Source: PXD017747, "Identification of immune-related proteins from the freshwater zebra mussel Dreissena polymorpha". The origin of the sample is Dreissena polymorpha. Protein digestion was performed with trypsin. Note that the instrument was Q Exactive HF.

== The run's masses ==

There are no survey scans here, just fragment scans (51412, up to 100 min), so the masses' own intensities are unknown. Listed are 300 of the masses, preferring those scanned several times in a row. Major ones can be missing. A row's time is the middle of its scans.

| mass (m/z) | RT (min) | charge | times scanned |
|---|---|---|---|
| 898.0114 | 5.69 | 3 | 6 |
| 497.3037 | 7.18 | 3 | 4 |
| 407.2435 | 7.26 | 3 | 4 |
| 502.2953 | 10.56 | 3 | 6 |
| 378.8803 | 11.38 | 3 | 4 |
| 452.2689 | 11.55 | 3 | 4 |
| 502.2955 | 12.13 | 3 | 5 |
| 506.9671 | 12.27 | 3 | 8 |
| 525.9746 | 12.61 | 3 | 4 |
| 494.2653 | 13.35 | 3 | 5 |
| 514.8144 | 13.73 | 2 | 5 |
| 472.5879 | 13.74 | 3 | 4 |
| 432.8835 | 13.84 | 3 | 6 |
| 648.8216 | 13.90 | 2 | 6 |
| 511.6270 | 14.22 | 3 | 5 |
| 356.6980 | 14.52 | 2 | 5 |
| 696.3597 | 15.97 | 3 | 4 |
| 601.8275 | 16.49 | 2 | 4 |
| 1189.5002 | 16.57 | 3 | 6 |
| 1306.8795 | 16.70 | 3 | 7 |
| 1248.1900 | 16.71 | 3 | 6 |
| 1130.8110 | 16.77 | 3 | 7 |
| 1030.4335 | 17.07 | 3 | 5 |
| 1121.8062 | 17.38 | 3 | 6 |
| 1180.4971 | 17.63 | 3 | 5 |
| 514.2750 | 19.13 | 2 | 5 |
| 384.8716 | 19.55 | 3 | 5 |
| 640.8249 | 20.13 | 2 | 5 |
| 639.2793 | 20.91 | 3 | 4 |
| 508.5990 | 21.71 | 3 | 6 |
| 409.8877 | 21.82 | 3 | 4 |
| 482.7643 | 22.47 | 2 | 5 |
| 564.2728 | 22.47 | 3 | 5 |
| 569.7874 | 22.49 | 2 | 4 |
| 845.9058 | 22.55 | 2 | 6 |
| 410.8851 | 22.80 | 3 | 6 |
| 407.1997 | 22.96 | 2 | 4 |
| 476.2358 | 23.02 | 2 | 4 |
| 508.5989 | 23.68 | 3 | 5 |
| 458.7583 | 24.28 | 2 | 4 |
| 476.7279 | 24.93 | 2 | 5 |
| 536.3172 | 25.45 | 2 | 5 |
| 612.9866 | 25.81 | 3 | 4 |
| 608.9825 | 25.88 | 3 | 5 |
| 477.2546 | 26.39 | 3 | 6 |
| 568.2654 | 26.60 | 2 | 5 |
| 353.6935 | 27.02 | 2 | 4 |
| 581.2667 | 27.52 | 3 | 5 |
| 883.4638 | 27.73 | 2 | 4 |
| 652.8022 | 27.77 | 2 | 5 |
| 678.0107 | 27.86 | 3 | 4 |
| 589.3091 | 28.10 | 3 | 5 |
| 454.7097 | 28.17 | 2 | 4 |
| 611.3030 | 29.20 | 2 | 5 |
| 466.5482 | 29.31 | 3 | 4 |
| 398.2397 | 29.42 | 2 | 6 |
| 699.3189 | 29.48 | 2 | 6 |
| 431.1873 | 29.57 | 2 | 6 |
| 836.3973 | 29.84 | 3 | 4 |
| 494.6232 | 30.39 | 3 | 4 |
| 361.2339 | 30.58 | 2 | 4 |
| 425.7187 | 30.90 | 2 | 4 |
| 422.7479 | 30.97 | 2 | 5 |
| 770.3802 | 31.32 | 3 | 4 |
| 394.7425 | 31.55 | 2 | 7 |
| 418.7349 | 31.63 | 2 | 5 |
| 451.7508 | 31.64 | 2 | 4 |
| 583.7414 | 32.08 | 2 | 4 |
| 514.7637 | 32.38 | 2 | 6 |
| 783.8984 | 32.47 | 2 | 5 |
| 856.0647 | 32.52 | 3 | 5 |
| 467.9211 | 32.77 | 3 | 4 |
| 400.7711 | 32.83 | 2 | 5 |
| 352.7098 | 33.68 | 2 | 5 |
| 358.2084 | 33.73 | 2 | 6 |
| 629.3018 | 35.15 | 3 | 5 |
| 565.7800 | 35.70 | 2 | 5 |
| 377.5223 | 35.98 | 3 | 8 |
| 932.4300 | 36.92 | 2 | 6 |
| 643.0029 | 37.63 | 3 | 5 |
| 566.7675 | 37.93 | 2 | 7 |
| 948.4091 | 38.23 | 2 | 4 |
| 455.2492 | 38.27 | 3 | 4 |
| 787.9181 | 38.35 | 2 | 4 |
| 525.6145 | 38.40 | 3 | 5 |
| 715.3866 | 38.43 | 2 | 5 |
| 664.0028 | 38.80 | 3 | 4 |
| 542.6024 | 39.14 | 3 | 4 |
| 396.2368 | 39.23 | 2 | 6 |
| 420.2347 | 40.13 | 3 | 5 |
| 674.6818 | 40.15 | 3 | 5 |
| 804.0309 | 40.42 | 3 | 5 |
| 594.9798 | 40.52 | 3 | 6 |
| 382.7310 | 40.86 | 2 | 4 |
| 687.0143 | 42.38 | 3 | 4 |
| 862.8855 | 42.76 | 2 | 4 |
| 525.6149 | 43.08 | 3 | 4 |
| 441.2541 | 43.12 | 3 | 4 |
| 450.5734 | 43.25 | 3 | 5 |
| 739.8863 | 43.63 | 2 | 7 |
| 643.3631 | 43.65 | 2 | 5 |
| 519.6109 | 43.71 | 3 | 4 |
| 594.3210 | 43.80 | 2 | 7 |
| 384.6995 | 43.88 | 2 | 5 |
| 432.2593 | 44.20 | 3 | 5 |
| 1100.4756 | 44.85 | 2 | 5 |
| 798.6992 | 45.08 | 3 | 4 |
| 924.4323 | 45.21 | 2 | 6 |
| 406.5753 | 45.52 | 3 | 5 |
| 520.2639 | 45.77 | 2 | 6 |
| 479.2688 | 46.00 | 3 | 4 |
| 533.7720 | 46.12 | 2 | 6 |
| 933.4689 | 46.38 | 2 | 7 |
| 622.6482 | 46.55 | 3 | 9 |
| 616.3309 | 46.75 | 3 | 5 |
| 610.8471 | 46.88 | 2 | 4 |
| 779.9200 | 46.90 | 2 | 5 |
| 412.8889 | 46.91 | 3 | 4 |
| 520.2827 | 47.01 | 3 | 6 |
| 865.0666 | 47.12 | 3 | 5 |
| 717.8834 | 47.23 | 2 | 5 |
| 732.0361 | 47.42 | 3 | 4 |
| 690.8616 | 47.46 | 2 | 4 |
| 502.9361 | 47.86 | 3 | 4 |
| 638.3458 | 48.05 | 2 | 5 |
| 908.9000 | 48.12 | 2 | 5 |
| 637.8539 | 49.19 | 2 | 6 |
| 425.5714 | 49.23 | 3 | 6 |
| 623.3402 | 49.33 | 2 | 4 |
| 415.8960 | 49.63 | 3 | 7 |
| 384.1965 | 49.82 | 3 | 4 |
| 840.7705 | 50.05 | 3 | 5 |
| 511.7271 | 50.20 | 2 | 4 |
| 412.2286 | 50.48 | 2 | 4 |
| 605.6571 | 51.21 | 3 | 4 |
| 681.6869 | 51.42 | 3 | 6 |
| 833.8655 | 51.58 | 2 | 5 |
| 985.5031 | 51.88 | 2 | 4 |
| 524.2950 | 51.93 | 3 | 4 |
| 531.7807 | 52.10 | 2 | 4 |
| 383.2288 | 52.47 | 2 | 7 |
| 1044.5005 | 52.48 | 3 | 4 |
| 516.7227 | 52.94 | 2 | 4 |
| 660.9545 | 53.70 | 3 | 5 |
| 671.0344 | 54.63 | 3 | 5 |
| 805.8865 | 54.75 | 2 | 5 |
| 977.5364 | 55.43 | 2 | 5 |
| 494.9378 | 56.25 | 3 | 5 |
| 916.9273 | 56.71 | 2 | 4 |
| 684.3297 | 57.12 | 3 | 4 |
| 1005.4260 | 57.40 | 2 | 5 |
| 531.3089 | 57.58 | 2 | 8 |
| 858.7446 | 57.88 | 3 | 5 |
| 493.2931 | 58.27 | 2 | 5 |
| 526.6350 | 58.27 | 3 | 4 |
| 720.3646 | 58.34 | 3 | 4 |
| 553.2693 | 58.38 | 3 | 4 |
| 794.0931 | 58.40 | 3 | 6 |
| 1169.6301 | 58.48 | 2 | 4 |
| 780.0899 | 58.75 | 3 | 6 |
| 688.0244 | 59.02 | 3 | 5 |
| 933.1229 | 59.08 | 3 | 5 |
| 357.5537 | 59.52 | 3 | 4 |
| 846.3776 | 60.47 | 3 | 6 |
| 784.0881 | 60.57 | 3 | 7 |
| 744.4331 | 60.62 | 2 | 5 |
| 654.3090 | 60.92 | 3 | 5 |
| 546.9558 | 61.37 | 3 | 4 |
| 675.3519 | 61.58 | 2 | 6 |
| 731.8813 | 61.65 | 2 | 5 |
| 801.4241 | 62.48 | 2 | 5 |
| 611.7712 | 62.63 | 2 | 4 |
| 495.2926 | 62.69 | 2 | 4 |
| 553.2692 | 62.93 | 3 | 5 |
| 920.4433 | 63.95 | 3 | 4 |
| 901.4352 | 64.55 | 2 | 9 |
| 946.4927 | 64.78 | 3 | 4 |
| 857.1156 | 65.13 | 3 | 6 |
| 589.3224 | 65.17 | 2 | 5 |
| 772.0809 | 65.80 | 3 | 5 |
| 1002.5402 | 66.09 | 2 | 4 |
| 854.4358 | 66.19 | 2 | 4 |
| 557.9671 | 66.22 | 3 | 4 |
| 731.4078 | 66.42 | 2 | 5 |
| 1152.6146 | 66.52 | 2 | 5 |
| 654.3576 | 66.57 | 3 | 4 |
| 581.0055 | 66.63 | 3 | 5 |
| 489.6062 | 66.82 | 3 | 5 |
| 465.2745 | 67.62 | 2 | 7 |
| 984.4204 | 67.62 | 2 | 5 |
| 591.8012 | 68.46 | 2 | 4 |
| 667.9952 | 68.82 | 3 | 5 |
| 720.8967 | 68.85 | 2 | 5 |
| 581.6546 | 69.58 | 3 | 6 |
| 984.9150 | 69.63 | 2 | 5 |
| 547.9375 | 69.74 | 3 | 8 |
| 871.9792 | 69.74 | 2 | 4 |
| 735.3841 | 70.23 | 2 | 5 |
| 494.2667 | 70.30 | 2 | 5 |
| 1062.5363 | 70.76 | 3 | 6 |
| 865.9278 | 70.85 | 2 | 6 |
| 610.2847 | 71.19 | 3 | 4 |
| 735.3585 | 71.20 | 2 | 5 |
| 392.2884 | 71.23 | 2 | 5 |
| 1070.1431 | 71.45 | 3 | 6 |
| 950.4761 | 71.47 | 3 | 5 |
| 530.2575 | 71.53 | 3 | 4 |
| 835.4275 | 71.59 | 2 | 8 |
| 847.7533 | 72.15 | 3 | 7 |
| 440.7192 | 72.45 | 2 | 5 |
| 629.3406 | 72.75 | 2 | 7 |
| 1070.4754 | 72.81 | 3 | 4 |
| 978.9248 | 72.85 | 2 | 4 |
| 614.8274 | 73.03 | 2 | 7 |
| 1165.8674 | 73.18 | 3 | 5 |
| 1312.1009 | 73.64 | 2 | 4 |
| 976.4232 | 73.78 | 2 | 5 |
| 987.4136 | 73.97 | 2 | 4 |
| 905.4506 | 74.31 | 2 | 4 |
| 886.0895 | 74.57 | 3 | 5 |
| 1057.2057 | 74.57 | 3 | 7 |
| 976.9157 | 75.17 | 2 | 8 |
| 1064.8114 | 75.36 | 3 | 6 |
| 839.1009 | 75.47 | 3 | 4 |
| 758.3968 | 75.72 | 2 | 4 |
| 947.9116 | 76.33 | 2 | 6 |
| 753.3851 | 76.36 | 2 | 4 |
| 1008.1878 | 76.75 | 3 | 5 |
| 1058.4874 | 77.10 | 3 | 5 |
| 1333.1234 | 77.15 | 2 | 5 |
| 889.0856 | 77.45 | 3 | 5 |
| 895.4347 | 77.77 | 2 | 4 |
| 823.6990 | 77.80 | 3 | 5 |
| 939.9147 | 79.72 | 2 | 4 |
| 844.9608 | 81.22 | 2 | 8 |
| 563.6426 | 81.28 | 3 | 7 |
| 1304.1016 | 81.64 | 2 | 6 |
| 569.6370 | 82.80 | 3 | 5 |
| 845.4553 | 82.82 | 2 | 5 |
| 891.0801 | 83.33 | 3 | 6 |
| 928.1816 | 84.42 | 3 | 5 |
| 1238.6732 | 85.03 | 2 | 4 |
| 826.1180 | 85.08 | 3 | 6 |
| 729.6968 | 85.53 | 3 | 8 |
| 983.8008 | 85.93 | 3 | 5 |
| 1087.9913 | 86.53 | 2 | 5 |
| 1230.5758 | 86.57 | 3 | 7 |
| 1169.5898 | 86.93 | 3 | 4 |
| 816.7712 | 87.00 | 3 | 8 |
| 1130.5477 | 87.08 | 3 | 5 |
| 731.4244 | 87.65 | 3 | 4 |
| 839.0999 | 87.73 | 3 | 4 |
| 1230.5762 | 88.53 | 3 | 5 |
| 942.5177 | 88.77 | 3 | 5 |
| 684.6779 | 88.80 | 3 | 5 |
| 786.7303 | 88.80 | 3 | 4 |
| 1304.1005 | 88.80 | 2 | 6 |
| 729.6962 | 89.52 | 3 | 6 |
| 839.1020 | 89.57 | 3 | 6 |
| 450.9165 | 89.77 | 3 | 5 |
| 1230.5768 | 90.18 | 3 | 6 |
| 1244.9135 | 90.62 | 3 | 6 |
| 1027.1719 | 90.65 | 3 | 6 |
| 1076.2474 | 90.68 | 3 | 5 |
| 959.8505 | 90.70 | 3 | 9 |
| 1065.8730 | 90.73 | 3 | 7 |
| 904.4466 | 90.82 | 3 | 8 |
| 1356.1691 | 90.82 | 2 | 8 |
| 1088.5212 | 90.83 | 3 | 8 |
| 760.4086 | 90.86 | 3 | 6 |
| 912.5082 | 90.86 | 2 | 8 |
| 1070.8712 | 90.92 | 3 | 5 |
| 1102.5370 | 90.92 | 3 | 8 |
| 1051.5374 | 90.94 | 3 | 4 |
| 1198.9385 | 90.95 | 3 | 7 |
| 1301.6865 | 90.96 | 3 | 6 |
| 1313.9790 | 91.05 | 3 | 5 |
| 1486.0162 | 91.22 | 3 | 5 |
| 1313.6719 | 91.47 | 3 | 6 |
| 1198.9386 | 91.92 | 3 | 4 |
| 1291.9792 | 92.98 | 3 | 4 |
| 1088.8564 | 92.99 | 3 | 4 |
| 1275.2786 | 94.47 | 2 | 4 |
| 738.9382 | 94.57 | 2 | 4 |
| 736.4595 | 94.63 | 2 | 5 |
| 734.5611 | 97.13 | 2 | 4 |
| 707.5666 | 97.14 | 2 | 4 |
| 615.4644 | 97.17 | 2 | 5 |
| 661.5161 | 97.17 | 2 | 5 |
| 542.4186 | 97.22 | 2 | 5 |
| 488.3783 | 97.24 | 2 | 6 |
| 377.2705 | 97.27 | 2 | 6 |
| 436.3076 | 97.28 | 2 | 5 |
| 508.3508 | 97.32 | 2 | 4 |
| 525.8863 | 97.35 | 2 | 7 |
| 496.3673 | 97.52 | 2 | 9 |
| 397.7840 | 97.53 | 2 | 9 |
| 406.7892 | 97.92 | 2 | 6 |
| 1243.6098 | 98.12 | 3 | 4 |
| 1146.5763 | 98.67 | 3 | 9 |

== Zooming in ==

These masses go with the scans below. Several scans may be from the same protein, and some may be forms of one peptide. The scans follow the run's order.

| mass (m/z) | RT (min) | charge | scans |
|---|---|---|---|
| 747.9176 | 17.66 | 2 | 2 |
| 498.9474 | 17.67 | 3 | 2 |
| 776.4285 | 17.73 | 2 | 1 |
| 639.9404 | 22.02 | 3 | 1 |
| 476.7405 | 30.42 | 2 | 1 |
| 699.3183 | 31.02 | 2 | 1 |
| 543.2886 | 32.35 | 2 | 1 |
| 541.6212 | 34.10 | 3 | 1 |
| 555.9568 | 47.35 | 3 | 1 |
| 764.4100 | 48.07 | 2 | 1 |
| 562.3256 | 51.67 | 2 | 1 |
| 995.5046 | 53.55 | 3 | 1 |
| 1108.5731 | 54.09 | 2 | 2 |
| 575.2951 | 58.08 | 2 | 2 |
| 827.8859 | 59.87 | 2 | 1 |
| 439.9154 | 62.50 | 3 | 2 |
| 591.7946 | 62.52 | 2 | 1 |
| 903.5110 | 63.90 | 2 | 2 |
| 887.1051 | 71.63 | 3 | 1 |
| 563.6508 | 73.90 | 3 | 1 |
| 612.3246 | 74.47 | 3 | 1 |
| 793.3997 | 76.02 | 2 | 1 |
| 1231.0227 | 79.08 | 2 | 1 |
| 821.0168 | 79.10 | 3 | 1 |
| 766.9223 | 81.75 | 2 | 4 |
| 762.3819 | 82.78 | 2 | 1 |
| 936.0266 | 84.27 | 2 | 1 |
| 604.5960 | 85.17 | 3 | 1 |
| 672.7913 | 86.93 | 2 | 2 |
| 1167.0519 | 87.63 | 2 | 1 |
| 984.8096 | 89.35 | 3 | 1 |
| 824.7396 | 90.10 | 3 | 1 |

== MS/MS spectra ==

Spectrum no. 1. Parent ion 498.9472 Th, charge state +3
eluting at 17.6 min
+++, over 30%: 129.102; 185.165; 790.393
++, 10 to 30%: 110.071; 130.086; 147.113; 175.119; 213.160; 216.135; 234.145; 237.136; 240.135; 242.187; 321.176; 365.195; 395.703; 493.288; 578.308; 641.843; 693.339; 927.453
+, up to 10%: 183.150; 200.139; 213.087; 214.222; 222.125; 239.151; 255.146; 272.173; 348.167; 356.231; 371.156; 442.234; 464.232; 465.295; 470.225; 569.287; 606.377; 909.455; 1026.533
Peptide matches: {"VLKQVHPDTGVSSK": "99%"}
Source protein: Histone H2B (DPMN_194676, A0A9D3XW91)
Assignments: imm. H 110.071, y_1-H2O 129.102, y_1-NH3 130.086, y_1 147.113, a_2 185.165, internal PD 213.087, b_2 213.160, y_2-H2O 216.135, y_2 234.145, internal VH 237.136, internal LK 242.187, y_3 321.176, internal KQV 356.231, internal QVH 365.195, internal PDTG 371.156, y_8 2+ 395.703, y_9 2+ 464.232, internal PDTGV 470.225, internal KQVH 493.288, y_11-NH3 2+ 569.287, y_6 578.308, y_12 2+ 641.843, y_7 693.339, y_8 790.393, y_9-H2O 909.455, y_9 927.453, y_10 1026.533

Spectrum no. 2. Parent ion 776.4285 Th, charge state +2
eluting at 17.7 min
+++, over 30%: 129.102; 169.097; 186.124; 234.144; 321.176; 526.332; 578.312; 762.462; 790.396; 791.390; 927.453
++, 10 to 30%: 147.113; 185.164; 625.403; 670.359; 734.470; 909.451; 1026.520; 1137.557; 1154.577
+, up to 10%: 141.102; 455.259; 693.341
Against scan 1, this peptide measures about 57.02 Da heavier. Recurring here: that scan's y_1, y_2, y_3, y_6, y_7, y_8, y_9 and y_10.
Peptide matches: {"VLK(cam)QVHPDTGVSSK": "65%", "(cam)-VLKQVHPDTGVSSK": "5%"}
Same sequence; the site is what is uncertain.
Source protein: Histone H2B (DPMN_194676, A0A9D3XW91), if the peptide is right
Assignments, assuming the first: y_1-H2O 129.102, y_1 147.113, a_2 185.164, y_2 234.144, y_3 321.176, b_4 526.332, y_6 578.312, b_5 625.403, y_7 693.341, a_6 734.470, b_6 762.462, y_8 790.396, y_9-H2O 909.451, y_9 927.453, y_10 1026.520, y_11-NH3 1137.557, y_11 1154.577

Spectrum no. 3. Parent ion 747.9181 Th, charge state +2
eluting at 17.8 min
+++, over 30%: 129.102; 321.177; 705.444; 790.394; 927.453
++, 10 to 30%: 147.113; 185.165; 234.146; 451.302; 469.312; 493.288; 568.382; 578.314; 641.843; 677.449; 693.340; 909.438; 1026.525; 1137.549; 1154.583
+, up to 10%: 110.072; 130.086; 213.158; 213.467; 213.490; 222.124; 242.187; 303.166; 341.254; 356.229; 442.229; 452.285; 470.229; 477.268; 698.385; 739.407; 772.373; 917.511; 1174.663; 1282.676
Same neutral mass as scan 1, at another charge and at about the same time. Shared peaks include that scan's y_2, y_3, y_6, y_7, y_8, y_9, y_10 and y_12 2+.
Peptide matches: {"VLKQVHPDTGVSSK": "99%"}
Source protein: Histone H2B (DPMN_194676, A0A9D3XW91)
Assignments: imm. H 110.072, y_1-H2O 129.102, y_1-NH3 130.086, y_1 147.113, a_2 185.165, b_2 213.158, y_2 234.146, internal LK 242.187, y_3-H2O 303.166, y_3 321.177, b_3 341.254, internal KQV 356.229, b_4-H2O 451.302, b_4-NH3 452.285, b_4 469.312, y_5 477.268, internal KQVH 493.288, b_5 568.382, y_6 578.314, y_12 2+ 641.843, a_6 677.449, y_7 693.340, y_13 2+ 698.385, b_6 705.444, p-NH3 2+ 739.407, y_8-H2O 772.373, y_8 790.394, y_9-H2O 909.438, b_8 917.511, y_9 927.453, y_10 1026.525, y_11-NH3 1137.549, y_11 1154.583, b_11 1174.663, y_12 1282.676

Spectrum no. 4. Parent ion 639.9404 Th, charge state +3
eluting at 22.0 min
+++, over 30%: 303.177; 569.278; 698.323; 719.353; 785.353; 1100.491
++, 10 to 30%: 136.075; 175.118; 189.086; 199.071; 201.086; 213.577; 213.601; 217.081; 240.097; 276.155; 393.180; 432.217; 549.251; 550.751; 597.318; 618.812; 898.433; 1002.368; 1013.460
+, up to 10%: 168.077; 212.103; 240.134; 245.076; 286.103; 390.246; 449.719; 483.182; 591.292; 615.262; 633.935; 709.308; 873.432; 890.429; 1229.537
Peptide matches: {"QGAEDTSESDISEHEQR": "99%"}
Source protein: Uncharacterized protein (DPMN_011907, A0A9D4N2H6)
Assignments: b_2-H2O 168.077, y_1 175.118, internal TS 189.086, internal DT-H2O 199.071, internal AE 201.086, internal DT 217.081, b_3-NH3 240.097, internal ED 245.076, y_2 303.177, y_6 2+ 393.180, y_3 432.217, y_7 2+ 449.719, b_5-H2O 483.182, y_9 2+ 550.751, y_4 569.278, y_10 2+ 615.262, p-H2O 3+ 633.935, y_5 698.323, y_12 2+ 709.308, y_6 785.353, y_7 898.433, b_10-H2O 1002.368, y_8 1013.460, y_9 1100.491, y_10 1229.537

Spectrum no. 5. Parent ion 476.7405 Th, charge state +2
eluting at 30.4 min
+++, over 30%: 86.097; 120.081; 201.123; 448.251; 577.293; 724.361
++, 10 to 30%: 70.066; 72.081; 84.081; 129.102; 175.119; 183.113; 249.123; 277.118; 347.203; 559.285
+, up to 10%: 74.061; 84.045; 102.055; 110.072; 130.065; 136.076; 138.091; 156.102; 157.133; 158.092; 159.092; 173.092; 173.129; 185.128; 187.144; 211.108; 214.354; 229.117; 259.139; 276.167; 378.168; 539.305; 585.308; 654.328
Peptide matches: {"EVFETATR": "99%"}
Source protein: Uncharacterized protein (DPMN_120764, A0A9D4JQG1)
Assignments: imm. V 72.081, imm. T 74.061, imm. E-H2O 84.045, a_1 102.055, imm. F 120.081, y_1-NH3 158.092, internal TA 173.092, y_1 175.119, a_2 201.123, b_2-H2O 211.108, b_2 229.117, internal FE-CO 249.123, y_2-NH3 259.139, y_2 276.167, internal FE 277.118, y_3 347.203, internal FET 378.168, y_4 448.251, y_5-H2O 559.285, y_5 577.293, y_6 724.361

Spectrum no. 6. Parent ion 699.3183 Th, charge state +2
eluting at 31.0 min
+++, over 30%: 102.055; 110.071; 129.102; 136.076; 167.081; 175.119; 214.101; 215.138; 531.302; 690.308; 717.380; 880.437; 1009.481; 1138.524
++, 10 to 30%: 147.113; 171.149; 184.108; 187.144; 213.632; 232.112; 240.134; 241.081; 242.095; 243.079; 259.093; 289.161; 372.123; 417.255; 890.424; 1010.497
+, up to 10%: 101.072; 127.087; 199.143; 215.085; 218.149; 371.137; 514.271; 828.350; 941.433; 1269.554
Peptide matches: {"QMEEYWNKNR": "99%"}
Source protein: Succinate dehydrogenase cytochrome b560 subunit, mitochondrial (DPMN_075748, A0A9D3YHK1)
Assignments: a_1 101.072, imm. E 102.055, imm. Y 136.076, y_1 175.119, a_2 232.112, internal EE-H2O 241.081, b_2-H2O 242.095, b_2-NH3 243.079, internal EE 259.093, y_2 289.161, b_3-H2O 371.137, b_3-NH3 372.123, y_3 417.255, y_4-NH3 514.271, y_4 531.302, p-H2O 2+ 690.308, y_5 717.380, y_6 880.437, y_7 1009.481, y_8 1138.524, y_9 1269.554

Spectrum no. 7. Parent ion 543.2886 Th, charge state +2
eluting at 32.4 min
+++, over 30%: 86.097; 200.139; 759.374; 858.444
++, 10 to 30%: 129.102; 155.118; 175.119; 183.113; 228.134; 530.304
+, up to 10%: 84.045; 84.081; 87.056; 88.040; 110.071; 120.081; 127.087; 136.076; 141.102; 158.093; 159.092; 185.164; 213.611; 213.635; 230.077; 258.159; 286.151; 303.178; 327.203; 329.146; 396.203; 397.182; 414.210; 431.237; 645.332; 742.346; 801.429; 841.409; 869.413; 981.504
Peptide matches: {"NIVNDVQQR": "99%"}
Source protein: L-type lectin-like domain-containing protein (DPMN_140559, A0A9D4JGT0)
Assignments: imm. Q-NH3 84.045, imm. L/I 86.097, a_1 87.056, imm. D 88.040, y_1-NH3 158.093, y_1 175.119, a_2 200.139, b_2 228.134, internal ND 230.077, y_2-NH3 286.151, y_2 303.178, b_3 327.203, internal VND 329.146, y_3-NH3 414.210, y_3 431.237, y_4 530.304, y_5 645.332, y_6-NH3 742.346, y_6 759.374, y_7-NH3 841.409, y_7 858.444

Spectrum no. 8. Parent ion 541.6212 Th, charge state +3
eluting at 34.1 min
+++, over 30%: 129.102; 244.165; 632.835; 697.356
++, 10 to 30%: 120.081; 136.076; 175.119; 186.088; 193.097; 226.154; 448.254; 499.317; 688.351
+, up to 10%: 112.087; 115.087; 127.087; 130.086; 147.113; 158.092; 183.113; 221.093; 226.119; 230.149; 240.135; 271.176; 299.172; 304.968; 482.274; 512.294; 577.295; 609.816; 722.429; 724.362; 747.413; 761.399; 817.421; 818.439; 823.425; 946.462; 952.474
Against scan 5, the neutral mass is about 670.38 Da heavier. Recurring here: scan 5's y_1, y_4, y_5 and y_6.
Peptide matches: {"TKEGVREVFETATR": "99%"}
Source protein: Uncharacterized protein (DPMN_120764, A0A9D4JQG1)
Assignments: imm. R-NH3 112.087, imm. F 120.081, y_1-NH3 158.092, y_1 175.119, b_2 230.149, y_4 448.254, y_5 577.295, y_11 2+ 632.835, y_12-H2O 2+ 688.351, y_12 2+ 697.356, y_6 724.362, y_13 2+ 761.399, y_7 823.425, y_8 952.474

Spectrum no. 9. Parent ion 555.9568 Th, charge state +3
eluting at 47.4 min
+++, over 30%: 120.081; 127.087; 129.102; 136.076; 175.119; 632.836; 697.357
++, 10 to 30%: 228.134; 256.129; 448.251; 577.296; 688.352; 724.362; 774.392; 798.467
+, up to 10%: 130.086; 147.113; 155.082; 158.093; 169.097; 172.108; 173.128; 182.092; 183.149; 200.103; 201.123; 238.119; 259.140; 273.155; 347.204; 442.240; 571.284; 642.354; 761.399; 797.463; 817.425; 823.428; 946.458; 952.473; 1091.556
Compared with scan 8, the neutral mass is about 43.01 Da heavier. The peaks in common include that scan's y_1, y_4, y_5, y_6, y_7, y_8, y_11 2+ and y_12 2+. Shifted by that mass: that scan's b_2 to 273.155.
Peptide matches: {"TK(carb)EGVREVFETATR": "70%", "(carb)-TKEGVREVFETATR": "15%"}
Same sequence; the site is what is uncertain.
Source protein: Uncharacterized protein (DPMN_120764, A0A9D4JQG1)
Assignments, assuming the first: imm. F 120.081, y_1-NH3 158.093, y_1 175.119, b_2-NH3 256.129, y_2-NH3 259.140, b_2 273.155, y_3 347.204, internal EGVR 442.240, y_4 448.251, y_5 577.296, y_11 2+ 632.836, y_12-H2O 2+ 688.352, y_12 2+ 697.357, y_6 724.362, y_13-NH3 2+ 774.392, y_7 823.428, y_8 952.473, y_9-NH3 1091.556

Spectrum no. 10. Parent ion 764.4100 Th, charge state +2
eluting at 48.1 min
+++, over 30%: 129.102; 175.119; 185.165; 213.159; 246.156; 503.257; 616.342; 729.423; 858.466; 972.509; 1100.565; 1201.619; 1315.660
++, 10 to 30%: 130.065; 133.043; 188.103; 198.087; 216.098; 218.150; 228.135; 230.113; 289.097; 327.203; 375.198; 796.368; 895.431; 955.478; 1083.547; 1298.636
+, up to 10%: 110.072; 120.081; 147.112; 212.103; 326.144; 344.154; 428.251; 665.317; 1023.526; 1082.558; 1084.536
Peptide matches: {"VLNTQNELIQEAR": "99%"}
Source protein: L-type lectin-like domain-containing protein (DPMN_140559, A0A9D4JGT0)
Assignments: y_1 175.119, a_2 185.165, internal NT-CO 188.103, internal NT-H2O 198.087, internal TQ-H2O 212.103, b_2 213.159, internal NT 216.098, internal LN 228.135, internal TQ 230.113, y_2 246.156, internal NTQ-H2O 326.144, b_3 327.203, internal NTQ 344.154, y_3 375.198, b_4 428.251, y_4 503.257, y_5 616.342, y_6 729.423, y_7 858.466, y_8-NH3 955.478, y_8 972.509, y_9-H2O 1082.558, y_9-NH3 1083.547, y_9 1100.565, y_10 1201.619, y_11-NH3 1298.636, y_11 1315.660

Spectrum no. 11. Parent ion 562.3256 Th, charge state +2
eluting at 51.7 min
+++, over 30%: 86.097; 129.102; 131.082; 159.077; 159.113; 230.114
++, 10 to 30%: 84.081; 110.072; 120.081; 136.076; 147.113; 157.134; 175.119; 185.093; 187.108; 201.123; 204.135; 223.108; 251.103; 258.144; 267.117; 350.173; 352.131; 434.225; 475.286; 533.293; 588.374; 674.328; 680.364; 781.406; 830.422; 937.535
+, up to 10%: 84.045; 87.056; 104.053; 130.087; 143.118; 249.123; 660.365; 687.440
Peptide matches: no confident match
Seems to contain ions of: SAALTFVTEGK, 2+, precursor 562.30. Ions: y_1 147.113, b_2 159.077, y_2 204.135, b_3 230.114, y_4 434.225, y_5 533.293, y_6 680.364, y_7 781.406

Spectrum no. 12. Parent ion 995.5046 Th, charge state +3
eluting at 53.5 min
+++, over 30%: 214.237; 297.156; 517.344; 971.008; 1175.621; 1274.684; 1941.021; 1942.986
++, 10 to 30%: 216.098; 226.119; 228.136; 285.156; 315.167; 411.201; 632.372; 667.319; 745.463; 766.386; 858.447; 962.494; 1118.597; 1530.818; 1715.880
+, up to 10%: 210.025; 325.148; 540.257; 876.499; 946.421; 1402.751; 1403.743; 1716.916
Peptide matches: {"VSQMSQGGVAVPQGGAQQVGGGQMIDTIKR": "90%"}
Source protein: a variant or close relative of L-type lectin-like domain-containing protein (DPMN_140559, A0A9D4JGT0)
Assignments: internal SQ 216.098, internal PQ 226.119, internal QV 228.136, internal QVG 285.156, b_3-H2O 297.156, b_3 315.167, internal PQGGA 411.201, y_4 517.344, y_5 632.372, y_6 745.463, y_17 2+ 858.447, y_7 876.499, y_19-NH3 2+ 962.494, y_19 2+ 971.008, y_10 1118.597, y_11 1175.621, y_12 1274.684, y_13 1402.751, y_13 isotope 1403.743, y_14 1530.818, y_17 1715.880, y_19 1941.021

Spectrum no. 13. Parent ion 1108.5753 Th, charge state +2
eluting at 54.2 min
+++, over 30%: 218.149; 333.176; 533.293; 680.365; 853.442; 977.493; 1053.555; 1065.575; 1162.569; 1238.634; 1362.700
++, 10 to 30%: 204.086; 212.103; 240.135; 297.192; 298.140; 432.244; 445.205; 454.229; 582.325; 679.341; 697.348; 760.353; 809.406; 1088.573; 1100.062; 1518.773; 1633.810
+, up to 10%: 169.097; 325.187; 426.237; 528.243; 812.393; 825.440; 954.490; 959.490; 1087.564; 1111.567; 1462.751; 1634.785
Peptide matches: no confident match

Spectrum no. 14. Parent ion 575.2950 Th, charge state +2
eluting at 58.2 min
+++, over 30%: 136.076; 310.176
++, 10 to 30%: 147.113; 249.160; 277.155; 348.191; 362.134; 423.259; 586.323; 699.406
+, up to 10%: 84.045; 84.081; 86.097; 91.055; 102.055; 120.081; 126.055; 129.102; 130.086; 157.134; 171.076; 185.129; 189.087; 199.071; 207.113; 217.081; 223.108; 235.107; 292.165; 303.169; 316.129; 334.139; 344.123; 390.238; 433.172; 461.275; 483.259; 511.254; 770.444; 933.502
Peptide matches: {"ESYAIYIYK": "99%"}
Source protein: Histone H2B (DPMN_194676, A0A9D3XW91)
Assignments: imm. E-H2O 84.045, imm. K-NH3 84.081, imm. L/I 86.097, a_1 102.055, y_1-H2O 129.102, y_1-NH3 130.086, imm. Y 136.076, y_1 147.113, internal AI-CO 157.134, internal AI 185.129, a_2 189.087, b_2-H2O 199.071, internal YA-CO 207.113, b_2 217.081, internal YA 235.107, internal IY-CO 249.160, internal IY 277.155, y_2-H2O 292.165, y_2 310.176, internal YAI 348.191, b_3-H2O 362.134, internal IYI 390.238, y_3 423.259, b_4-H2O 433.172, internal AIYI 461.275, internal YAIY 511.254, y_4 586.323, y_5 699.406, y_6 770.444, y_7 933.502

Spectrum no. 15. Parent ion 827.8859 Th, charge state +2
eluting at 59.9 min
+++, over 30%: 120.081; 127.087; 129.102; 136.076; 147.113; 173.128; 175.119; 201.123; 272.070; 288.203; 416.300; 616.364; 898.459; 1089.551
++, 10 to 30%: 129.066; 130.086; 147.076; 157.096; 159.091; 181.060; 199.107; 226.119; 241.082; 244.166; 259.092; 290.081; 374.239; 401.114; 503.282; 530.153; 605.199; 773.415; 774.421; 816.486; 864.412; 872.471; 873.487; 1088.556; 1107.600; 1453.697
Peptide matches: {"EC(cam)EEYQTVLEQVK": "99%"}
Source protein: Ubiquitin-like domain-containing protein (DPMN_138656, A0A9D4G7K9)
Assignments: y_1-H2O 129.102, y_1-NH3 130.086, imm. Y 136.076, y_1 147.113, b_2-H2O 272.070, b_2 290.081, y_3 374.239, b_3-H2O 401.114, y_4 503.282, b_4-H2O 530.153, y_5 616.364, y_7 816.486, y_9 1107.600

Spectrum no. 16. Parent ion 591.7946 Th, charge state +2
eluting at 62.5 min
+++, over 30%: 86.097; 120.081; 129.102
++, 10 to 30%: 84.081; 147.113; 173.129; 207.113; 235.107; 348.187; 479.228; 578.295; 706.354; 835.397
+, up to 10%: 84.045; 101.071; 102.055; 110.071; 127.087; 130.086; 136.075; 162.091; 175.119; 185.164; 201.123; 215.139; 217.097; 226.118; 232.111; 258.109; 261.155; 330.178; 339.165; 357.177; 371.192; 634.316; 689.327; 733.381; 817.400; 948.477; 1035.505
Peptide matches: {"FSIEQVMSNK": "99%"}
Source protein: non-specific serine/threonine protein kinase (DPMN_005434, A0A9D4MQ90)
Assignments: imm. E-H2O 84.045, imm. K-NH3 84.081, imm. L/I 86.097, imm. Q 101.071, imm. E 102.055, imm. F 120.081, y_1-H2O 129.102, y_1-NH3 130.086, y_1 147.113, internal SI-CO 173.129, internal SI 201.123, a_2 207.113, b_2-H2O 217.097, b_2 235.107, internal EQ 258.109, y_2 261.155, b_3-H2O 330.178, internal EQV-H2O 339.165, b_3 348.187, internal EQV 357.177, internal IEQ 371.192, y_4 479.228, y_5 578.295, y_6-NH3 689.327, y_6 706.354, b_7-H2O 817.400, b_7 835.397, y_8 948.477, y_9 1035.505

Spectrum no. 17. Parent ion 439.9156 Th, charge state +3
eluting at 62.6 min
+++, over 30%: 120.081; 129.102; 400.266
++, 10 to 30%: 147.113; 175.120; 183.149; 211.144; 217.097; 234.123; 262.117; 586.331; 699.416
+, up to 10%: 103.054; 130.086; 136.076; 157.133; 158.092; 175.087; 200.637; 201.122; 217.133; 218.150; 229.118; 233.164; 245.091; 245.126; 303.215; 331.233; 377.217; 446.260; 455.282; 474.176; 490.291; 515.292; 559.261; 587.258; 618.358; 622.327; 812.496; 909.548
Peptide matches: {"FNFPIIADPKR": "99%"}
Source protein: Thioredoxin domain-containing protein (DPMN_148507, A0A9D4F9Z3)
Assignments: imm. F 120.081, y_1-NH3 158.092, y_1 175.120, internal PI-CO 183.149, y_3 2+ 200.637, internal PI 211.144, internal FP-CO 217.133, a_2 234.123, b_2-NH3 245.091, internal FP 245.126, b_2 262.117, y_2 303.215, y_3 400.266, y_8 2+ 455.282, y_4 515.292, y_5 586.331, y_6 699.416, y_7 812.496, y_8 909.548

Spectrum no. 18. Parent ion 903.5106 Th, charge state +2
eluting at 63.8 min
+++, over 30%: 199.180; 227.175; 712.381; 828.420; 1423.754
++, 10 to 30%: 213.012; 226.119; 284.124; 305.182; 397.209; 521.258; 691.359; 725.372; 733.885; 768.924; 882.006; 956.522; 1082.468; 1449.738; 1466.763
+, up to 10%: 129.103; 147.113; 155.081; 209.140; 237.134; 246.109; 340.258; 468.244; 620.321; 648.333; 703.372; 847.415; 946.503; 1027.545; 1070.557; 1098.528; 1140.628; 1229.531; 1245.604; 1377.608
Peptide matches: unassigned

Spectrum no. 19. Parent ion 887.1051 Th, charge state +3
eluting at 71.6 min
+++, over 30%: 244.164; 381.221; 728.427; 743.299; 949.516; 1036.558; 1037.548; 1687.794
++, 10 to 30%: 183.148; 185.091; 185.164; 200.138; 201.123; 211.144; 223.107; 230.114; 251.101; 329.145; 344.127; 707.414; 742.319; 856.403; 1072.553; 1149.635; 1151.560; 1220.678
Peptide matches: {"QTMADNVLVGSYC(cam)ALSNQGGLVHPK": "90%"}
Source protein: Eukaryotic translation initiation factor 6 (EIF6, A0A9D4EBS8)
Assignments: internal LS 201.123, internal SY-CO 223.107, b_2 230.114, y_2 244.164, internal SY 251.101, internal DNV 329.145, b_3-NH3 344.127, y_3 381.221, y_7 707.414, b_7-H2O 742.319, b_7-NH3 743.299, b_8-NH3 856.403, y_9 949.516, y_10 1036.558, y_11 1149.635, y_12 1220.678, y_16 1687.794

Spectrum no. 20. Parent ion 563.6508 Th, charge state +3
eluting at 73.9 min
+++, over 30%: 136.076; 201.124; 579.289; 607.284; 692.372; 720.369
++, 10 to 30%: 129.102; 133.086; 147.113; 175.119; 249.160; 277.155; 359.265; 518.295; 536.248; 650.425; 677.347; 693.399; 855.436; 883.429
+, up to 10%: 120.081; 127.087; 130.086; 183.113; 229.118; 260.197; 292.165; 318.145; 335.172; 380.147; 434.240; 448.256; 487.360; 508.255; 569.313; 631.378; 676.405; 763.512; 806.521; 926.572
Peptide matches: no reliable match

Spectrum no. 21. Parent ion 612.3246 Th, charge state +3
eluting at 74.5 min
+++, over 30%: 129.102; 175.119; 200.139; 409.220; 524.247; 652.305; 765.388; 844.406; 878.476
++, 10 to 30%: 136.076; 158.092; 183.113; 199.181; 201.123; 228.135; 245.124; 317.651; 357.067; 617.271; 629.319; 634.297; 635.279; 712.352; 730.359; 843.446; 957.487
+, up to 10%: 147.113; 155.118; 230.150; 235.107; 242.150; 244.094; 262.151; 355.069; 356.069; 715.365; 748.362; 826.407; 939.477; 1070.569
Peptide matches: {"NLTKEEELLLQDFSR": "99%"}
Source protein: Translocon-associated protein subunit gamma (DPMN_162109, A0A9D4EUG4)
Assignments: y_1-NH3 158.092, y_1 175.119, a_2 200.139, b_2 228.135, internal TK 230.150, internal FS 235.107, internal LQ 242.150, internal QD 244.094, y_2-NH3 245.124, y_2 262.151, y_5-H2O 2+ 317.651, y_3 409.220, y_4 524.247, y_5-H2O 634.297, y_5-NH3 635.279, y_5 652.305, b_6 715.365, y_6-NH3 748.362, y_6 765.388, b_7 844.406, y_7 878.476, b_8-H2O 939.477, b_8 957.487, b_9 1070.569

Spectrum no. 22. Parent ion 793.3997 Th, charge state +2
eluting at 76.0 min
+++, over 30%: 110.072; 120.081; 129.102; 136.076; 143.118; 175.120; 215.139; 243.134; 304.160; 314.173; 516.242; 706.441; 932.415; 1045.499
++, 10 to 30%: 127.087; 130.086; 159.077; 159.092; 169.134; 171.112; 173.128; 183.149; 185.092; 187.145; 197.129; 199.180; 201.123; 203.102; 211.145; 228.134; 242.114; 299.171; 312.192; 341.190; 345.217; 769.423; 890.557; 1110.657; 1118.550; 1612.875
Peptide matches: {"ELAVQLGMLDPDER": "98%"}
Source protein: Thioredoxin domain-containing protein (DPMN_148507, A0A9D4F9Z3)
Assignments: y_1 175.120, a_2 215.139, b_2 243.134, internal AVQ 299.171, y_2 304.160, b_3 314.173, y_4 516.242, y_8 932.415, y_9 1045.499

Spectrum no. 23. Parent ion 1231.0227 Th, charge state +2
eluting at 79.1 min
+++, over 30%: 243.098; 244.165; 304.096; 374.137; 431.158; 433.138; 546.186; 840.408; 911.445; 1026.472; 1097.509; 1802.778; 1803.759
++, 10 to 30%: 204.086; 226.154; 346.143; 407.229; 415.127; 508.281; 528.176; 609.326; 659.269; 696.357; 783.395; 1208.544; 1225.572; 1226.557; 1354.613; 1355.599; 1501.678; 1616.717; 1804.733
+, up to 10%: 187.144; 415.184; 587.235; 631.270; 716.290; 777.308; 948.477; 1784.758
Peptide matches: {"(ac)-AEMGDIGEDFEQADAGSSTTYPK": "99%"}
Source protein: Translation initiation factor 5A-like N-terminal domain-containing protein (DPMN_101013, A0A9D4R7Y2)
Assignments: y_2-H2O 226.154, b_2 243.098, y_2 244.165, internal MGD 304.096, a_3 346.143, b_3 374.137, y_3 407.229, internal DIGE 415.184, b_4 431.158, internal EMGD 433.138, y_4 508.281, b_5-H2O 528.176, b_5 546.186, y_5 609.326, b_6 659.269, y_6 696.357, b_7 716.290, y_7 783.395, y_8 840.408, y_9 911.445, y_10 1026.472, y_11 1097.509, y_12-NH3 1208.544, y_12 1225.572, y_13 1354.613, y_14 1501.678, y_15 1616.717, y_17-H2O 1784.758, y_17 1802.778

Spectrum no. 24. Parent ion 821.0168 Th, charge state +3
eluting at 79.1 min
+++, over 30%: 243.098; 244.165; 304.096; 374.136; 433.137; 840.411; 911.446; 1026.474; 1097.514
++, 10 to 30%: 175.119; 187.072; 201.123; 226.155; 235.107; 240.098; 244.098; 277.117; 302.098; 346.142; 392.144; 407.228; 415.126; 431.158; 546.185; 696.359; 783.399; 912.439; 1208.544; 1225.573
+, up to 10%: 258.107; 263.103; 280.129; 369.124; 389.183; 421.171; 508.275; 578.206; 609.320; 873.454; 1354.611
The same neutral mass as scan 23, in a different charge state and at about the same time. The peaks in common include scan 23's y_6, y_7, y_8, y_9, y_10, y_11, y_12 and y_13.
Peptide matches: {"(ac)-AEMGDIGEDFEQADAGSSTTYPK": "99%"}
Source protein: Translation initiation factor 5A-like N-terminal domain-containing protein (DPMN_101013, A0A9D4R7Y2)
Assignments: internal GE 187.072, y_2-H2O 226.155, internal DF-CO 235.107, internal EQ-H2O 240.098, b_2 243.098, y_2 244.165, internal EQ 258.107, internal DF 263.103, internal FE 277.117, internal GED 302.098, internal MGD 304.096, a_3 346.142, b_3 374.136, internal EDF 392.144, y_3 407.228, b_4 431.158, internal EMGD 433.137, y_4 508.275, b_5 546.185, y_5 609.320, y_6 696.359, y_7 783.399, y_8 840.411, y_9 911.446, y_10 1026.474, y_11 1097.514, y_12-NH3 1208.544, y_12 1225.573, y_13 1354.611

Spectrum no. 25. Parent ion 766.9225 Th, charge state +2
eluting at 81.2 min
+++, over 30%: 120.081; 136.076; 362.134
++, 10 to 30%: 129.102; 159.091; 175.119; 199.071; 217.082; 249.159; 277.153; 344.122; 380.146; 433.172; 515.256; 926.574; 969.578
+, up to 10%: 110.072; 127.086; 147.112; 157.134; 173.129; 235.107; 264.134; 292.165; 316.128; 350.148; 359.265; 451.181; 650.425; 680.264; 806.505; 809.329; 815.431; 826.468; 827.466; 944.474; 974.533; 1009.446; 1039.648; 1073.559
Compared with scan 14, this peptide measures about 383.26 Da heavier. Recurring here: that scan's b_2 and y_1. Moved by the same mass: scan 14's y_3 to 806.505 (y_6 here), y_4 to 969.578 (y_7 here).
Peptide matches: {"ESYAIYIYK(carb)VLK": "70%"}
Source protein: Histone H2B (DPMN_194676, A0A9D3XW91), if the peptide is right
Assignments: y_1-H2O 129.102, imm. Y 136.076, y_1 147.112, b_2-H2O 199.071, b_2 217.082, internal YA 235.107, internal IY-CO 249.159, internal IY 277.153, y_3 359.265, b_3-H2O 362.134, b_3 380.146, b_4-H2O 433.172, b_4 451.181, y_6 806.505, y_7 969.578

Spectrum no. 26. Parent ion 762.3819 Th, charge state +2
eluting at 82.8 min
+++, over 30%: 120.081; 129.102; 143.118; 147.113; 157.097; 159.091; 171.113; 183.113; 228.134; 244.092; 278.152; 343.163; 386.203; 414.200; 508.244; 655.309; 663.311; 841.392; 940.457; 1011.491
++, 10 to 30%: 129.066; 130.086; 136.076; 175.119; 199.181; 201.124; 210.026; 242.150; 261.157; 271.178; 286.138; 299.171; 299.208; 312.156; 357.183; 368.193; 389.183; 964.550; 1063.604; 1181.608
Peptide matches: {"VGADGLAVWFTEMK": "99%"}
Source protein: L-type lectin-like domain-containing protein (DPMN_140559, A0A9D4JGT0)
Assignments: imm. F 120.081, internal GA 129.066, a_2 129.102, y_1-NH3 130.086, internal GL-CO 143.118, y_1 147.113, b_2 157.097, imm. W 159.091, internal GL 171.113, b_3 228.134, internal GLA 242.150, internal GAD 244.092, y_2 278.152, internal DGL 286.138, b_4 343.163, y_3-H2O 389.183, y_4 508.244, y_5 655.309, y_6 841.392, y_7 940.457, y_8 1011.491, y_10 1181.608

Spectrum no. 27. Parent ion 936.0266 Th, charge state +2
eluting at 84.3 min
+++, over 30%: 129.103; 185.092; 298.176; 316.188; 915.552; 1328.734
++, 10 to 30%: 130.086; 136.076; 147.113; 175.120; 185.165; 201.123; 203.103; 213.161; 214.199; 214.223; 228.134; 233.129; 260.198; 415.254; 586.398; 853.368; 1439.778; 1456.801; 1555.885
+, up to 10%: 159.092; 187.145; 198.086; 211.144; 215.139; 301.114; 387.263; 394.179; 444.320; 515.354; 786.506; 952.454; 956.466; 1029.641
Peptide matches: {"TTLVQGDQLESLAAAIIK": "99%"}
Source protein: C2H2-type domain-containing protein (DPMN_036495, A0A9D4MCM3)
Assignments: y_1-H2O 129.103, y_1-NH3 130.086, y_1 147.113, b_2-H2O 185.092, internal LV-CO 185.165, internal TL-CO 187.145, internal SL 201.123, b_2 203.103, internal LV 213.161, internal TL 215.139, internal VQ 228.134, y_2 260.198, b_3-H2O 298.176, internal QGD 301.114, b_3 316.188, a_4 387.263, b_4 415.254, y_4 444.320, y_5 515.354, y_6 586.398, y_8 786.506, y_9 915.552, y_13 1328.734, y_14-NH3 1439.778, y_14 1456.801, y_15 1555.885

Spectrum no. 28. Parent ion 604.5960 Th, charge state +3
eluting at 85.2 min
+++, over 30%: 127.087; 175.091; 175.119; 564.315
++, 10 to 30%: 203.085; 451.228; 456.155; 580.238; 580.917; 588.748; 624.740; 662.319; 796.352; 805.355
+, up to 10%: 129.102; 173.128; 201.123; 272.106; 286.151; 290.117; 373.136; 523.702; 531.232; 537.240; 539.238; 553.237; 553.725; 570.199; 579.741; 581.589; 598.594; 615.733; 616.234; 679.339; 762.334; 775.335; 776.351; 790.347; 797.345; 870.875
Peptide matches: {"AMSIMNSFVNDIFER + a calcium ion in place of two protons (+37.947 Da) (site open)": "90%"}
Source protein: Histone H2B (DPMN_194676, A0A9D3XW91)
Assignments: internal SI-CO 173.128, a_2 175.091, y_1 175.119, internal SI 201.123, b_2 203.085, b_3-H2O 272.106, y_2-H2O 286.151, b_3 290.117, y_3 451.228, y_13 3+ 537.240, y_8 2+ 539.238, y_4 564.315, y_14 3+ 580.917, p-H2O 3+ 598.594, y_13-H2O 2+ 796.352, y_13 2+ 805.355, y_14 2+ 870.875

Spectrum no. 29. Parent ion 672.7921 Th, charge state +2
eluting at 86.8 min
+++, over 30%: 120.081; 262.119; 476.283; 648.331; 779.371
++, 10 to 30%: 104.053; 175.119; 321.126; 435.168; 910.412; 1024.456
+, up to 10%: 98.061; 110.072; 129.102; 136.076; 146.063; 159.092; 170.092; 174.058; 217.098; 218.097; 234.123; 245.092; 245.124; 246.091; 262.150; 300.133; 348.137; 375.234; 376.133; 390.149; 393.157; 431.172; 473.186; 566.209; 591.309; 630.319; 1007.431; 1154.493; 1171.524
Peptide matches: {"(ac)-MFNMMGDTLSR": "99%"}
Source protein: non-specific serine/threonine protein kinase (DPMN_005434, A0A9D4MQ90)
Assignments: imm. M 104.053, imm. F 120.081, a_1 146.063, b_1 174.058, y_1 175.119, internal NM-CO 218.097, internal FN-CO 234.123, y_2-NH3 245.124, internal NM 246.091, internal FN 262.119, y_2 262.150, b_2 321.126, y_3 375.234, internal FNM 393.157, b_3 435.168, y_4 476.283, b_4 566.209, y_5 591.309, y_6-H2O 630.319, y_6 648.331, y_7 779.371, y_8 910.412, y_9-NH3 1007.431, y_9 1024.456, y_10-NH3 1154.493, y_10 1171.524

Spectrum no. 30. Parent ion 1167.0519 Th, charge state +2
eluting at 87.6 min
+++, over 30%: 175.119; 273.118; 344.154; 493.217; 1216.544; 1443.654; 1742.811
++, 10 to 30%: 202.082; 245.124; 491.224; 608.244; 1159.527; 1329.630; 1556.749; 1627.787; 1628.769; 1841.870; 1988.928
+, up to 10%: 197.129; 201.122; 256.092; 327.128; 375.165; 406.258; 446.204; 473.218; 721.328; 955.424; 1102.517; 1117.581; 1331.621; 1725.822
Peptide matches: {"NSAAFVDALNLGGFSFLDTGC(cam)R at M+1": "99%"}
Source protein: Uncharacterized protein (DPMN_011907, A0A9D4N2H6)
Assignments: y_1 175.119, b_2 202.082, a_3 245.124, b_3-NH3 256.092, b_3 273.118, b_4-NH3 327.128, b_4 344.154, b_5-H2O 473.218, b_5 491.224, y_4 493.217, y_5 608.244, y_6 721.328, y_8 955.424, y_10 1159.527, y_11 1216.544, y_12 1329.630, y_13 1443.654, y_14 1556.749, y_15 1627.787, y_16 1742.811, y_17 1841.870, y_18 1988.928

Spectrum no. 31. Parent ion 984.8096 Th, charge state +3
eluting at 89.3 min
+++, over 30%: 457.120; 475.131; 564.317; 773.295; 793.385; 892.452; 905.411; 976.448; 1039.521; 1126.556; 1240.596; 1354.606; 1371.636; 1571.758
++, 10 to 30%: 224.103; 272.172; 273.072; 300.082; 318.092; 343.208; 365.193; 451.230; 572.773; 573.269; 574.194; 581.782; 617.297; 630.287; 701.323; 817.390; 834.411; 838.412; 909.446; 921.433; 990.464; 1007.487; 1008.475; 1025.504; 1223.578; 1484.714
Peptide matches: no confident match

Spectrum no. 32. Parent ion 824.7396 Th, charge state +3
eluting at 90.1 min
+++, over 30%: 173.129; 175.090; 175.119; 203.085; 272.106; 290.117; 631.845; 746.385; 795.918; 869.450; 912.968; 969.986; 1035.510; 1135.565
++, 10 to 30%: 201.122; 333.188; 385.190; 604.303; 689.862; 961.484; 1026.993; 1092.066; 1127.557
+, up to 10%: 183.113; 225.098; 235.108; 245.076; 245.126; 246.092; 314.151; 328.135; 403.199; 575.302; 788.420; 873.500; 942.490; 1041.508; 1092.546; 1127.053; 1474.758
Against scan 28, this peptide measures about 660.43 Da heavier. Shared peaks include scan 28's b_2, b_3 and y_1. Moved by the same mass, divided by the ion's charge: that scan's y_8 2+ to 869.450 (y_15 2+ here), y_13 2+ to 1135.565 (y_20 2+ here).
Peptide matches: {"AMSIMNSFVNDIFERIAAEASR": "99%"}
Source protein: Histone H2B (DPMN_194676, A0A9D3XW91)
Assignments: internal SI-CO 173.129, a_2 175.090, y_1 175.119, internal SI-H2O 183.113, internal SI 201.122, b_2 203.085, internal SF 235.108, y_2-NH3 245.126, internal MN 246.092, b_3-H2O 272.106, b_3 290.117, y_3 333.188, b_4-H2O 385.190, b_4 403.199, y_10 2+ 575.302, y_6 604.303, y_11 2+ 631.845, y_13 2+ 746.385, y_14 2+ 795.918, y_15 2+ 869.450, y_8 873.500, y_16 2+ 912.968, b_17-H2O 2+ 961.484, y_17 2+ 969.986, y_18-NH3 2+ 1026.993, y_18 2+ 1035.510, y_19 2+ 1092.066, y_20-NH3 2+ 1127.053, y_20-NH3 2+ isotope 1127.557, y_20 2+ 1135.565

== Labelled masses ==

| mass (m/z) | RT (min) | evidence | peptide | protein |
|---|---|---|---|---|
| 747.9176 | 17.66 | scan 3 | VLKQVHPDTGVSSK | Histone H2B (A0A9D3XW91) |
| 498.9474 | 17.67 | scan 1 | VLKQVHPDTGVSSK | Histone H2B (A0A9D3XW91) |
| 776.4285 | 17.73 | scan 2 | VLK(cam)QVHPDTGVSSK (uncertain) | Histone H2B (A0A9D3XW91), if the peptide is right |
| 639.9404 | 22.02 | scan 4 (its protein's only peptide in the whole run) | QGAEDTSESDISEHEQR | Uncharacterized protein (A0A9D4N2H6) (rests on one peptide) |
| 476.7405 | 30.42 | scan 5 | EVFETATR | Uncharacterized protein (A0A9D4JQG1) |
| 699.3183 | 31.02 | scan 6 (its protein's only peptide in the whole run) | QMEEYWNKNR | Succinate dehydrogenase cytochrome b560 subunit, mitochondrial (A0A9D3YHK1) (rests on one peptide) |
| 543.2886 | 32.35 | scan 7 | NIVNDVQQR | L-type lectin-like domain-containing protein (A0A9D4JGT0) |
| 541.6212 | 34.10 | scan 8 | TKEGVREVFETATR | Uncharacterized protein (A0A9D4JQG1) |
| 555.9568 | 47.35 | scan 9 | TK(carb)EGVREVFETATR (site uncertain) | Uncharacterized protein (A0A9D4JQG1) |
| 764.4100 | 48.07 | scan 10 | VLNTQNELIQEAR | L-type lectin-like domain-containing protein (A0A9D4JGT0) |
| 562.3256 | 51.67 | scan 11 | unknown | - |
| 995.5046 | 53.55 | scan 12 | VSQMSQGGVAVPQGGAQQVGGGQMIDTIKR | a variant or close relative of L-type lectin-like domain-containing protein (A0A9D4JGT0) |
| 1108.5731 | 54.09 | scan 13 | unknown | - |
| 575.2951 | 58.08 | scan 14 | ESYAIYIYK | Histone H2B (A0A9D3XW91) |
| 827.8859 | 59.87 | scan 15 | EC(cam)EEYQTVLEQVK | Ubiquitin-like domain-containing protein (A0A9D4G7K9) |
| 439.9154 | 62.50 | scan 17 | FNFPIIADPKR | Thioredoxin domain-containing protein (A0A9D4F9Z3) |
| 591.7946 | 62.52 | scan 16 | FSIEQVMSNK | non-specific serine/threonine protein kinase (A0A9D4MQ90) |
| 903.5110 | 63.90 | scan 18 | unknown | - |
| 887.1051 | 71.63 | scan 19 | QTMADNVLVGSYC(cam)ALSNQGGLVHPK | EIF6 |
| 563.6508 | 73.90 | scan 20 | unknown | - |
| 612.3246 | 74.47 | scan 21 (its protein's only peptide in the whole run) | NLTKEEELLLQDFSR | Translocon-associated protein subunit gamma (A0A9D4EUG4) (rests on one peptide) |
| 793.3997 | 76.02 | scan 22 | ELAVQLGMLDPDER | Thioredoxin domain-containing protein (A0A9D4F9Z3) |
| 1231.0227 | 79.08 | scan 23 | (ac)-AEMGDIGEDFEQADAGSSTTYPK | Translation initiation factor 5A-like N-terminal domain-containing protein (A0A9D4R7Y2) |
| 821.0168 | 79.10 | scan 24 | (ac)-AEMGDIGEDFEQADAGSSTTYPK | Translation initiation factor 5A-like N-terminal domain-containing protein (A0A9D4R7Y2) |
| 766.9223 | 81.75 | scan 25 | ESYAIYIYK(carb)VLK (uncertain) | Histone H2B (A0A9D3XW91), if the peptide is right |
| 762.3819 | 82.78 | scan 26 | VGADGLAVWFTEMK | L-type lectin-like domain-containing protein (A0A9D4JGT0) |
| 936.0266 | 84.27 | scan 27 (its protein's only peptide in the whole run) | TTLVQGDQLESLAAAIIK | C2H2-type domain-containing protein (A0A9D4MCM3) (rests on one peptide) |
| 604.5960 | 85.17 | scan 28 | AMSIMNSFVNDIFER with a calcium ion in place of two protons (+37.947 Da) (unlocalised) | Histone H2B (A0A9D3XW91) |
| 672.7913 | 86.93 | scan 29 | (ac)-MFNMMGDTLSR | non-specific serine/threonine protein kinase (A0A9D4MQ90) |
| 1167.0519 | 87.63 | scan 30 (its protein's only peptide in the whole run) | NSAAFVDALNLGGFSFLDTGC(cam)R at M+1 | Uncharacterized protein (A0A9D4N2H6) (rests on one peptide) |
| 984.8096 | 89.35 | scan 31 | unknown | - |
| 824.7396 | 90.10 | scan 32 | AMSIMNSFVNDIFERIAAEASR | Histone H2B (A0A9D3XW91) |

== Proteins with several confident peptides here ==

- Scans 1, 3, 14, 28 and 32: 4 peptides of Histone H2B (DPMN_194676, A0A9D3XW91). These scans cover residues 34-78 of its 171 residues. Scans 2 and 25 may belong here too.
- Scans 4 and 30: 2 peptides of Uncharacterized protein (DPMN_011907, A0A9D4N2H6). These scans cover residues 110-131 and 257-273 of its 306 residues.
- Scans 5, 8 and 9: 2 peptides of Uncharacterized protein (DPMN_120764, A0A9D4JQG1). These scans cover residues 163-176 of its 192 residues.
- Scans 7, 10, 12 and 26: 4 peptides of L-type lectin-like domain-containing protein (DPMN_140559, A0A9D4JGT0) or of its close relatives.
- Scans 16 and 29: 2 peptides of non-specific serine/threonine protein kinase (DPMN_005434, A0A9D4MQ90). These scans cover residues 1-11 and 275-284 of its 367 residues.
- Scans 17 and 22: 2 peptides of Thioredoxin domain-containing protein (DPMN_148507, A0A9D4F9Z3). These scans cover residues 99-123 of its 227 residues.